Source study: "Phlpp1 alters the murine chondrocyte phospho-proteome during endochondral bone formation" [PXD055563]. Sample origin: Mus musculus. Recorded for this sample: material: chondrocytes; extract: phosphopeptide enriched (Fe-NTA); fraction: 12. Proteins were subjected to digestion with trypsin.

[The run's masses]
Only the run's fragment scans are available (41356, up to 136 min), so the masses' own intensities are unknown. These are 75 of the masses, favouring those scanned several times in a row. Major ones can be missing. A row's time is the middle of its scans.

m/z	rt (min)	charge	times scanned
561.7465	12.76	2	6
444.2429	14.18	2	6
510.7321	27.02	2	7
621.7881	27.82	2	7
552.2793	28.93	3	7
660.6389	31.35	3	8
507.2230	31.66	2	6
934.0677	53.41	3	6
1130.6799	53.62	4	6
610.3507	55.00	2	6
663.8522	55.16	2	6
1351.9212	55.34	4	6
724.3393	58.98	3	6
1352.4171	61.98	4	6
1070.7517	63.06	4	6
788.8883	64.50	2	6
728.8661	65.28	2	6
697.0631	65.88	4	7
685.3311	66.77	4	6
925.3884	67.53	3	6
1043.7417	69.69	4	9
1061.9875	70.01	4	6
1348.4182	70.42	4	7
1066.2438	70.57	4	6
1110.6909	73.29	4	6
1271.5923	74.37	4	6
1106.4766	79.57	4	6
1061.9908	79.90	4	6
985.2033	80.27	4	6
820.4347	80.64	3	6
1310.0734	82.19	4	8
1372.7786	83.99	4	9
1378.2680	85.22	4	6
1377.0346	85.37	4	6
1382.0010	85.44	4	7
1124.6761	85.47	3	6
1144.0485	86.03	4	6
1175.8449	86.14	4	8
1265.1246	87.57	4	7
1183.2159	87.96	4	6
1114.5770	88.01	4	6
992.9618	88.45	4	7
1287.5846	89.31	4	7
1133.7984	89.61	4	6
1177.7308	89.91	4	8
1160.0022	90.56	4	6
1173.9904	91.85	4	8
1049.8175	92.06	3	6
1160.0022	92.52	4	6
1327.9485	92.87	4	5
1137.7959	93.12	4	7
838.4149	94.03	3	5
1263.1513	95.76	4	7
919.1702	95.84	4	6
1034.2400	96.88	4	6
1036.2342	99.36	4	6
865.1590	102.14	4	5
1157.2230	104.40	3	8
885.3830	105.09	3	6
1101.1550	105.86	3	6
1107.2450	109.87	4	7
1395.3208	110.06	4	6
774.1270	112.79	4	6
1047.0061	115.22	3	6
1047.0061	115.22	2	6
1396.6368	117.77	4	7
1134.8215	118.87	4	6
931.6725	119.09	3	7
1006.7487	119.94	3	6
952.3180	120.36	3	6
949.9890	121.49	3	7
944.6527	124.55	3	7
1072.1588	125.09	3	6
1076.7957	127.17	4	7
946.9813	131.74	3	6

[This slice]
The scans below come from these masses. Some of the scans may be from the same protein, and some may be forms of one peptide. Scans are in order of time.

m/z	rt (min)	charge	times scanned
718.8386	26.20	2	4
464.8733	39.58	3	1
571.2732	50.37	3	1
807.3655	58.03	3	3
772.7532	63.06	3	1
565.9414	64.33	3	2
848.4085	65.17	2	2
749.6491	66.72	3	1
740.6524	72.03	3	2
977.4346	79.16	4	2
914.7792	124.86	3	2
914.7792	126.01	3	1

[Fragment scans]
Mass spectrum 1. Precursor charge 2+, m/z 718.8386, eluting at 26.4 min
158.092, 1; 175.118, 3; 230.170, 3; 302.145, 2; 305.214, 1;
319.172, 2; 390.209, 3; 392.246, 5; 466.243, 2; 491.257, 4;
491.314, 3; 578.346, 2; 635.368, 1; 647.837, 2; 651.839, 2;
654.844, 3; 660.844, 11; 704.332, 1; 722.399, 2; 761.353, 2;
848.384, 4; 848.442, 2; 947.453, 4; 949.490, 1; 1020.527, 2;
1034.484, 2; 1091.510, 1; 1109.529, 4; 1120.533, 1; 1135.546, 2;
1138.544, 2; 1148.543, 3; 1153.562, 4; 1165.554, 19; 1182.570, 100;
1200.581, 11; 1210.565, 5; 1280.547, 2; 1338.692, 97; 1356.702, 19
Best hit: (tmtpro)-SVSGSGS(ph)TAGSR (fairly confident)
From: Plectin (Plec, Q9QXS1)
Annotation: 158.092 = y1-17, 175.118 = y1, 302.145 = y3-17, 305.214 = whole tag, 319.172 = y3, 390.209 = y4, 392.246 = b1, 491.257 = y5, 491.314 = b2, 578.346 = b3, 635.368 = b4, 704.332 = y8-98, 722.399 = b5, 761.353 = y9-98, 848.384 = y10-98, 848.442 = b7-98, 947.453 = y11-98, 949.490 = b8-98, 1020.527 = b9-98

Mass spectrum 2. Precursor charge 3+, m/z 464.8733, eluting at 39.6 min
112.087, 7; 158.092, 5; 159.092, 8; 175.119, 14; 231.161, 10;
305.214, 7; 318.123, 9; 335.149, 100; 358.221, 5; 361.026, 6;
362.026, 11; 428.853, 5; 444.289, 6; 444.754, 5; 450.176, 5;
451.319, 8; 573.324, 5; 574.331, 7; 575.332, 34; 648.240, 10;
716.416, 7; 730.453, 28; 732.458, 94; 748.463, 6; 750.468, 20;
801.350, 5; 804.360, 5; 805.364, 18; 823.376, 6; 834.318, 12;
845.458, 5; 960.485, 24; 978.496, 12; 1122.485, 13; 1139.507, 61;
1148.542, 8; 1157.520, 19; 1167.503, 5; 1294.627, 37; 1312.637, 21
Best hit: (tmtpro)-RWS(ph)EDC(cam)R (confident)
From: ETS domain-containing transcription factor ERF (Erf, P70459)
Annotation: 112.087 = imm(R-17), 158.092 = y1-17, 159.092 = imm(W), 175.119 = y1, 231.161 = b1^2+, 305.214 = whole tag, 318.123 = y2-17, 335.149 = y2, 450.176 = y3, 648.240 = y5-98, 716.416 = b3-98, 834.318 = y6-98, 845.458 = b4-98, 960.485 = b5-98

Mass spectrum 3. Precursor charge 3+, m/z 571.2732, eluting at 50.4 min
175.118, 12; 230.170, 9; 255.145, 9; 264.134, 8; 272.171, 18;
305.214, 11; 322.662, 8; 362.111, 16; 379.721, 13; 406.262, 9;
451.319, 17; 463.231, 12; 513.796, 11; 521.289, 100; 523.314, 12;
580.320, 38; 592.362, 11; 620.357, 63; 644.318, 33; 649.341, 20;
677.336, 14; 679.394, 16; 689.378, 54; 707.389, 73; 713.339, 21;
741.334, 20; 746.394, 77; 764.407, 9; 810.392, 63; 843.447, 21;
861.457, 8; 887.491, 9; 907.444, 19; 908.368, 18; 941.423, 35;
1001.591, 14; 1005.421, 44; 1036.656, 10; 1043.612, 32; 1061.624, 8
Best hit: (tmtpro)-TDVSPPS(ph)PQM(ox)PR (confident)
From: Calmodulin-regulated spectrin-associated protein 1 (Camsap1, A2AHC3)
Annotation: 175.118 = y1, 255.145 = y2-17, 272.171 = y2, 305.214 = whole tag, 322.662 = y5^2+, 362.111 = PPS(ph) internal, 406.262 = b1, 521.289 = b2, 580.320 = y5-64, 592.362 = a3, 620.357 = b3, 644.318 = y5, 679.394 = a4, 689.378 = b4-18, 707.389 = b4, 713.339 = y6-98, 810.392 = y7-98, 907.444 = y8-98, 908.368 = y7, 941.423 = y8-64, 1005.421 = y8

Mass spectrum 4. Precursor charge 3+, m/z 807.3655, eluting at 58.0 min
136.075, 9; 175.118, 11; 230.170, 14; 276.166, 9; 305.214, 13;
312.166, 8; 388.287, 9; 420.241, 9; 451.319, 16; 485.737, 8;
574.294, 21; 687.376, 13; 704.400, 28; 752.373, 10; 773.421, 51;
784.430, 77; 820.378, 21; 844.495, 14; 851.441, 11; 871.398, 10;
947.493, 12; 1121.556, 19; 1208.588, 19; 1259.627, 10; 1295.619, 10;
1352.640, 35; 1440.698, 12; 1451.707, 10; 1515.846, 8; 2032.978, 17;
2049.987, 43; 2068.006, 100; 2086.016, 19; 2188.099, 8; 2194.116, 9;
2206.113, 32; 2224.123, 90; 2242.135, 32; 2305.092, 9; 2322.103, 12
Best hit: (tmtpro)-S(ph)RSSS(ph)VGSSSSYPISSAGPR (tentative) or (tmtpro)-SRSS(ph)S(ph)VGSSSSYPISSAGPR (doubtful) or (tmtpro)-SRS(ph)SS(ph)VGSSSSYPISSAGPR (doubtful)
The site of the modification is ambiguous.
From: Plectin (Plec, Q9QXS1)
Annotation under the best match: 136.075 = imm(Y), 175.118 = y1, 305.214 = whole tag, 312.166 = y3-17, 485.737 = b6-98^2+, 574.294 = y6, 687.376 = y7, 704.400 = b4-98, 784.430 = y8, 871.398 = b5-98, 947.493 = y9, 1121.556 = y11, 1208.588 = y12, 1295.619 = y13, 1352.640 = y14, 1451.707 = y15

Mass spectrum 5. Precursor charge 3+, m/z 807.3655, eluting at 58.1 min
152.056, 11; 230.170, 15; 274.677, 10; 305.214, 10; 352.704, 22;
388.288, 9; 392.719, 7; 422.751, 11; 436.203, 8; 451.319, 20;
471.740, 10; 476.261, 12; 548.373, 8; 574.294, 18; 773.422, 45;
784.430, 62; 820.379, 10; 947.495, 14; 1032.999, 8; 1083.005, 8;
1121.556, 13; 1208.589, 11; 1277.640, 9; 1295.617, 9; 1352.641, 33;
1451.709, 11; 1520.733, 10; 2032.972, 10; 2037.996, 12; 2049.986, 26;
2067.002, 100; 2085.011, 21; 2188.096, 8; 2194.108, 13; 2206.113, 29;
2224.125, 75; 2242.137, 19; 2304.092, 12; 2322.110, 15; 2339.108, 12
Best hit: (tmtpro)-SRSS(ph)S(ph)VGSSSSYPISSAGPR (tentative) or (tmtpro)-SRS(ph)SS(ph)VGSSSSYPISSAGPR (doubtful) or (tmtpro)-S(ph)RSSS(ph)VGSSSSYPISSAGPR (doubtful)
The site of the modification is ambiguous.
From: Plectin (Plec, Q9QXS1)
Annotation under the best match: 274.677 = b2^2+, 305.214 = whole tag, 352.704 = b4-98^2+, 392.719 = y8^2+, 436.203 = b5-98^2+, 574.294 = y6, 784.430 = y8, 947.495 = y9, 1121.556 = y11, 1208.589 = y12, 1295.617 = y13, 1352.641 = y14, 1451.709 = y15, 1520.733 = y16-98

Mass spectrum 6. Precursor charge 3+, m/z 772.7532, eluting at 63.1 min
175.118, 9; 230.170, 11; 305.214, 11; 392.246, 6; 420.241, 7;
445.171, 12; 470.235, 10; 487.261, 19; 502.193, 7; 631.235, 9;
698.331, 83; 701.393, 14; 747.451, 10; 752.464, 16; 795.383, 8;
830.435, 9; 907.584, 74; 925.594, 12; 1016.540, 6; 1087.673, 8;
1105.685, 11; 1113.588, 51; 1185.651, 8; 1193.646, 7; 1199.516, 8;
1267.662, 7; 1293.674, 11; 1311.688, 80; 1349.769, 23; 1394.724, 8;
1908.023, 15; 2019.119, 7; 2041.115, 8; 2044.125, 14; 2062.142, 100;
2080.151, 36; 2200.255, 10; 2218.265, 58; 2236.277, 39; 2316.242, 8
Best hit: (tmtpro)-SK(tmtpro)T(ph)PTPSVETLPQSR (leaning) or (tmtpro)-SK(tmtpro)TPT(ph)PSVETLPQSR (doubtful)
The site of the modification is ambiguous.
From: Calmodulin-regulated spectrin-associated protein 1 (Camsap1, A2AHC3)
Annotation under the best match: 175.118 = y1, 305.214 = whole tag, 392.246 = b1, 470.235 = y4-17, 487.261 = y4, 701.393 = y6, 830.435 = y7, 907.584 = b3-98, 1016.540 = y9, 1105.685 = b5-98, 1113.588 = y10, 1185.651 = b5-18, 1293.674 = y12-18, 1311.688 = y12, 1394.724 = y13-98, 2316.242 = prec

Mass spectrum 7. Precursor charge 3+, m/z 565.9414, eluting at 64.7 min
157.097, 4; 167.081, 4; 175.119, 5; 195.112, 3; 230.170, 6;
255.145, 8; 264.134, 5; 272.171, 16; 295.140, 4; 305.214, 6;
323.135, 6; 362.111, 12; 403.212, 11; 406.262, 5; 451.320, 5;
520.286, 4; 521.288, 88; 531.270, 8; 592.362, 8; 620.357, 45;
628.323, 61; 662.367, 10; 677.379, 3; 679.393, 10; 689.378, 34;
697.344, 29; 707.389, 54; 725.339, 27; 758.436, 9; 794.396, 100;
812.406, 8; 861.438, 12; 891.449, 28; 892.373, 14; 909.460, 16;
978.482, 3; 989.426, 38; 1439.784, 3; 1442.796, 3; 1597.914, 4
Relative to scan 3, the neutral mass is about 16.00 Da lighter. Shared peaks include that scan's b1, b2, b3, b4, y1 and y2. Shifted by that mass: that scan's y5 to 628.323, y7 to 892.373, y8 to 989.426.
Best hit: (tmtpro)-TDVSPPS(ph)PQMPR (confident)
From: Calmodulin-regulated spectrin-associated protein 1 (Camsap1, A2AHC3)
Annotation: 175.119 = y1, 195.112 = PP internal, 255.145 = y2-17, 272.171 = y2, 305.214 = whole tag, 362.111 = PPS(ph) internal, 403.212 = y3, 406.262 = b1, 521.288 = b2, 531.270 = y4, 592.362 = a3, 620.357 = b3, 628.323 = y5, 679.393 = a4, 689.378 = b4-18, 697.344 = y6-98, 707.389 = b4, 794.396 = y7-98, 891.449 = y8-98, 892.373 = y7, 978.482 = y9-98, 989.426 = y8

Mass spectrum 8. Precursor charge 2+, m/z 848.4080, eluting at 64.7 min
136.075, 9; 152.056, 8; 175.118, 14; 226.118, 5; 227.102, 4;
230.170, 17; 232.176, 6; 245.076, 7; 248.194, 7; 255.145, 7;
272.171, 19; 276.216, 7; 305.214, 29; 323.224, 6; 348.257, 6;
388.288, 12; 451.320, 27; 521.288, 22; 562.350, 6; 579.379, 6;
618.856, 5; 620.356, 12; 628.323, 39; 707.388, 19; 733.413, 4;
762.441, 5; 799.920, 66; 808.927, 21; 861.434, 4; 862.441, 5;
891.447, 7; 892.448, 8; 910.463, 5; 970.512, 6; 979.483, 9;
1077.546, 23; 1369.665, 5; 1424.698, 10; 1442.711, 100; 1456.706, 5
The same neutral mass as scan 7, in a different charge state and at about the same time. The peaks in common include scan 7's b2, b3, b4, y1, y2 and y5.
Best hit: (tmtpro)-TDVSPPS(ph)PQMPR (confident)
From: Calmodulin-regulated spectrin-associated protein 1 (Camsap1, A2AHC3)
Annotation: 175.118 = y1, 255.145 = y2-17, 272.171 = y2, 305.214 = whole tag, 521.288 = b2, 620.356 = b3, 628.323 = y5, 707.388 = b4, 891.447 = y8-98, 892.448 = y8-98 13C, 970.512 = b7-98, 1077.546 = y10-98

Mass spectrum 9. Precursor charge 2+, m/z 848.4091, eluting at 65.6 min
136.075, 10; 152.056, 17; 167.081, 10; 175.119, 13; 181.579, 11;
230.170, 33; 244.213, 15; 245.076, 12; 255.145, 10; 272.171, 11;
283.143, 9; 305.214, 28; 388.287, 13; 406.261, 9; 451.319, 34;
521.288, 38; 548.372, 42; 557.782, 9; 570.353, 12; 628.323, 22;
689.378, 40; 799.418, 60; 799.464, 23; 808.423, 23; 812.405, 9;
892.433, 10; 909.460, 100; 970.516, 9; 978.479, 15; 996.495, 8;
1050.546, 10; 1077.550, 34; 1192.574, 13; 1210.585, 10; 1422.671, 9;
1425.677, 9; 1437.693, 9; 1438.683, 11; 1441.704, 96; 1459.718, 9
Same neutral mass as scan 7, at another charge. A modification may sit on another residue here, which would move the fragments between the two sites. The peaks in common include that scan's b1, b2, y1, y2 and y5.
Best hit: (tmtpro)-TDVS(ph)PPSPQMPR (confident)
From: Calmodulin-regulated spectrin-associated protein 1 (Camsap1, A2AHC3)
Annotation: 175.119 = y1, 255.145 = y2-17, 272.171 = y2, 305.214 = whole tag, 406.261 = b1, 521.288 = b2, 628.323 = y5, 689.378 = b4-98, 799.418 = prec-98^2+, 812.405 = y7, 892.433 = y8-17, 909.460 = y8, 970.516 = b7-98, 978.479 = y9-98, 1077.550 = y10-98, 1192.574 = y11-98

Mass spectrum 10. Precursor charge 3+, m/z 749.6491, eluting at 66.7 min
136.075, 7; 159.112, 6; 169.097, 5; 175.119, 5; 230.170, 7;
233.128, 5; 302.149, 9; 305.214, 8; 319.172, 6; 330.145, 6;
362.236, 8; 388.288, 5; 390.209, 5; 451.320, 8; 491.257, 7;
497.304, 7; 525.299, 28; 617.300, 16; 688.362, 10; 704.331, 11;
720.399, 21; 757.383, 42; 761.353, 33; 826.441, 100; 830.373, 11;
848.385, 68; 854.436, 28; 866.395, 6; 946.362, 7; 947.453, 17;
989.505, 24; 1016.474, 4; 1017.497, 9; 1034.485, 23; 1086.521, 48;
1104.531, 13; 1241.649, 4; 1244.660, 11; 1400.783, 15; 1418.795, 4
Against scan 1, this peptide measures about 810.26 Da heavier. Recurring here: that scan's y1, y3, y4 and y5.
Best hit: (tmtpro)-GYYS(ph)PYSVSGSGS(ph)TAGSR (fairly confident) or (tmtpro)-GYYS(ph)PYSVSGS(ph)GSTAGSR (doubtful)
The site of the modification is ambiguous.
From: Plectin (Plec, Q9QXS1)
Annotation under the best match: 136.075 = imm(Y), 175.119 = y1, 302.149 = y3-17, 305.214 = whole tag, 319.172 = y3, 362.236 = b1, 390.209 = y4, 491.257 = y5, 497.304 = a2, 525.299 = b2, 617.300 = y7-98, 688.362 = b3, 704.331 = y8-98, 757.383 = b4-98, 761.353 = y9-98, 848.385 = y10-98, 854.436 = b5-98, 946.362 = y10, 947.453 = y11-98, 1017.497 = b6-98, 1034.485 = y12-98, 1104.531 = b7-98

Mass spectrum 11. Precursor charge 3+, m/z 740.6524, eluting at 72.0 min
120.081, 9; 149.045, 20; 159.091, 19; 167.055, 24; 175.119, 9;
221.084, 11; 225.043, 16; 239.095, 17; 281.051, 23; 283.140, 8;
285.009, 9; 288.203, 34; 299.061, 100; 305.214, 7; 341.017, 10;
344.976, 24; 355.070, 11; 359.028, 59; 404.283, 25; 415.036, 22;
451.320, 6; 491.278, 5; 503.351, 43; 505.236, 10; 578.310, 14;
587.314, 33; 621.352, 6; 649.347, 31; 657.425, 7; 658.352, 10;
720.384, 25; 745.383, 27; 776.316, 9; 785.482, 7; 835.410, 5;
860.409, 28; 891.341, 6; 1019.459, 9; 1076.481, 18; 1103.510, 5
Best hit: (tmtpro)-GESAADS(ph)DGWDSAPSDLR (confident)
From: PHD finger protein 23 (Phf23, Q8BSN5)
Annotation: 159.091 = imm(W), 175.119 = y1, 288.203 = y2, 305.214 = whole tag, 491.278 = b2, 578.310 = b3, 587.314 = y5, 621.352 = a4, 649.347 = b4, 658.352 = y6, 720.384 = b5, 745.383 = y7, 835.410 = b6, 860.409 = y8, 1019.459 = b8-98, 1076.481 = b9-98, 1103.510 = y10

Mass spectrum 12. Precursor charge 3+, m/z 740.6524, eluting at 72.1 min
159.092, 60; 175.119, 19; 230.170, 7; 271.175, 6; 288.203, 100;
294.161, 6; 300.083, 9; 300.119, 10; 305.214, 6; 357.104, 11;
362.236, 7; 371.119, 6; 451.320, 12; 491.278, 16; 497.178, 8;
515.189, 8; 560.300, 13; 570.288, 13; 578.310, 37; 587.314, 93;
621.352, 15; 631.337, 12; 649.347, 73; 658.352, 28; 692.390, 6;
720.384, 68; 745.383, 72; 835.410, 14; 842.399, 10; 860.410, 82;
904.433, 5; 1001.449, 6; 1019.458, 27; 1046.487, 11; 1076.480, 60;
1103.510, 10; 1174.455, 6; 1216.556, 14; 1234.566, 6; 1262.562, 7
The same precursor as scan 11 and at about the same time. Shared peaks include scan 11's b6, y1, y2, y5, y6, y7, y8 and y10.
Best hit: (tmtpro)-GESAADS(ph)DGWDSAPSDLR (confident)
From: PHD finger protein 23 (Phf23, Q8BSN5)
Annotation: 159.092 = imm(W), 175.119 = y1, 271.175 = y2-17, 288.203 = y2, 294.161 = y5^2+, 300.119 = PSD internal, 305.214 = whole tag, 362.236 = b1, 491.278 = b2, 560.300 = b3-18, 570.288 = y5-17, 578.310 = b3, 587.314 = y5, 621.352 = a4, 631.337 = b4-18, 649.347 = b4, 658.352 = y6, 692.390 = a5, 720.384 = b5, 745.383 = y7, 835.410 = b6, 842.399 = y8-18, 860.410 = y8, 904.433 = b7-98, 1019.458 = b8-98, 1046.487 = y9, 1076.480 = b9-98, 1103.510 = y10, 1174.455 = b9, 1262.562 = b10-98

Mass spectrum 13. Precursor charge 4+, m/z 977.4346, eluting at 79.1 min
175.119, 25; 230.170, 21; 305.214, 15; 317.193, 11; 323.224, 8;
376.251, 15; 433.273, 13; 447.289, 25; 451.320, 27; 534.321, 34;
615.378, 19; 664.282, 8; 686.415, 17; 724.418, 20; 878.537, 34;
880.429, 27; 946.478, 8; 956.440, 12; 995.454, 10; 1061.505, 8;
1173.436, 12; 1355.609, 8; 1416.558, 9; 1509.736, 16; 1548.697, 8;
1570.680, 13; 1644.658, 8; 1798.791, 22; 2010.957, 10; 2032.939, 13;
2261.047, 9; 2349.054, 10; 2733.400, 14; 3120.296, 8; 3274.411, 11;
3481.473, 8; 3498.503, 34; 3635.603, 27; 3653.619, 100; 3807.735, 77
Best hit: (tmtpro)-ANSAEGGNGLEEDVS(ph)AEETSFSDQ(deam)PVFFREFR (doubtful) or (tmtpro)-ANS(ph)AEGGNGLEEDVSAEETSFSDQPVFFREFR via the M+1 peak (doubtful) or (tmtpro)-ANSAEGGN(deam)GLEEDVS(ph)AEETSFSDQPVFFREFR (doubtful) or (tmtpro)-AHNDHPNNFSRSPPYTDDVNGC(cam)WGWQQSWE via the M+1 peak (doubtful)
From: Autophagy related 2B (Atg2b, A0A1Y7VNP1), if the peptide is right
Annotation under the best match: 175.119 = y1, 305.214 = whole tag, 376.251 = b1, 1548.697 = b13, 2261.047 = y19-98

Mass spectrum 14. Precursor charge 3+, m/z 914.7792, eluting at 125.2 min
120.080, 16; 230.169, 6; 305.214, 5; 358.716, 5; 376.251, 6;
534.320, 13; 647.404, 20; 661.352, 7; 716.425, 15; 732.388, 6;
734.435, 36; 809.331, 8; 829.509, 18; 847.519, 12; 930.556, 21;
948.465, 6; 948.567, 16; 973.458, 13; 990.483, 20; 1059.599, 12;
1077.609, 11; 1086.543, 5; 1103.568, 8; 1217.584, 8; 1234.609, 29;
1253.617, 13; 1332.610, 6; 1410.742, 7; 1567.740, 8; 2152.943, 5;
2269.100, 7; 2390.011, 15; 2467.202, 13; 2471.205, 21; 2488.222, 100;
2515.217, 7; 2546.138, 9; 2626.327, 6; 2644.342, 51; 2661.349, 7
Best hit: (tmtpro)-AGTLSITEFADMLSGNAGGFRS(ph)R (fairly confident)
From: Plectin (Plec, Q9QXS1)
Annotation: 120.080 = imm(F), 305.214 = whole tag, 376.251 = b1, 534.320 = b3, 647.404 = b4, 661.352 = y6-98, 716.425 = b5-18, 732.388 = y7-98, 734.435 = b5, 829.509 = b6-18, 847.519 = b6, 930.556 = b7-18, 948.567 = b7, 990.483 = y10-98, 1059.599 = b8-18, 1077.609 = b8, 1103.568 = y11-98, 1234.609 = y12-98, 1410.742 = b11, 1567.740 = y15-98, 2269.100 = y22-98

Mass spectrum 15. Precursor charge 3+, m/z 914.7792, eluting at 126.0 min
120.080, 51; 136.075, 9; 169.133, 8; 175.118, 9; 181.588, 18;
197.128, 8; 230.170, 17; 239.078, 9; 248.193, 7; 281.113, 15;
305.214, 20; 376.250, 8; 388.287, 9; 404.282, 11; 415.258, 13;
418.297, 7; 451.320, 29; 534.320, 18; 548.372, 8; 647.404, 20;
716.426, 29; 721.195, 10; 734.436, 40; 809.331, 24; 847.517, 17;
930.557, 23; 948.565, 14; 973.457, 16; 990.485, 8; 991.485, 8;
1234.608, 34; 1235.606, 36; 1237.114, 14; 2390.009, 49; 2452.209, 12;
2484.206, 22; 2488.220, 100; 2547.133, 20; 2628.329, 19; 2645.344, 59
The same precursor as scan 14. Shared peaks include scan 14's b1, b3, b4, b5, b6 and b7.
Best hit: (tmtpro)-AGTLSITEFADMLSGNAGGFRS(ph)R (tentative) or (tmtpro)-AGTLSITEFADMLS(ph)GNAGGFRSR (doubtful)
The site of the modification is ambiguous.
From: Plectin (Plec, Q9QXS1)
Annotation under the best match: 120.080 = imm(F), 175.118 = y1, 305.214 = whole tag, 376.250 = b1, 415.258 = b2-18, 534.320 = b3, 647.404 = b4, 716.426 = b5-18, 734.436 = b5, 847.517 = b6, 930.557 = b7-18, 948.565 = b7, 990.485 = y10-98, 991.485 = y10-98 13C, 1234.608 = y12-98, 1235.606 = y12-98 13C

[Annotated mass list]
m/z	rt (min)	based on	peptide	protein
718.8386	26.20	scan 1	(tmtpro)-SVSGSGS(ph)TAGSR	Plec
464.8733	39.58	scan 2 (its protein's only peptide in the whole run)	(tmtpro)-RWS(ph)EDC(cam)R	Erf (rests on one peptide)
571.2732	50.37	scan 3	(tmtpro)-TDVSPPS(ph)PQM(ox)PR	Camsap1
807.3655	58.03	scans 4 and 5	(tmtpro)-SRSS(ph)S(ph)VGSSSSYPISSAGPR (site uncertain)	Plec
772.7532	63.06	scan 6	(tmtpro)-SK(tmtpro)T(ph)PTPSVETLPQSR (site uncertain)	Camsap1
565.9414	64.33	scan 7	(tmtpro)-TDVSPPS(ph)PQMPR	Camsap1
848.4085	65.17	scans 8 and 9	(tmtpro)-TDVS(ph)PPSPQMPR	Camsap1
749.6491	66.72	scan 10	(tmtpro)-GYYS(ph)PYSVSGSGS(ph)TAGSR (site uncertain)	Plec
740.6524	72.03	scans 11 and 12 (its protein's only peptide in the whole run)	(tmtpro)-GESAADS(ph)DGWDSAPSDLR	Phf23 (rests on one peptide)
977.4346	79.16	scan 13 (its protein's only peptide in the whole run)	(tmtpro)-ANSAEGGNGLEEDVS(ph)AEETSFSDQ(deam)PVFFREFR (only a guess)	Atg2b, if the peptide is right (rests on one peptide)
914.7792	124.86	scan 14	(tmtpro)-AGTLSITEFADMLSGNAGGFRS(ph)R	Plec
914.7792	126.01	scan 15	(tmtpro)-AGTLSITEFADMLSGNAGGFRS(ph)R (site uncertain)	Plec

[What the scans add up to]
- Scans 1, 4, 5, 10, 14 and 15: 4 peptides of Plectin (Plec, Q9QXS1). These scans cover residues 4368-4408 and 4617-4634 of its 4691 residues.
- Scans 3, 6, 7, 8 and 9: 2 peptides of Calmodulin-regulated spectrin-associated protein 1 (Camsap1, A2AHC3). These scans cover residues 547-558 and 1109-1123 of its 1581 residues.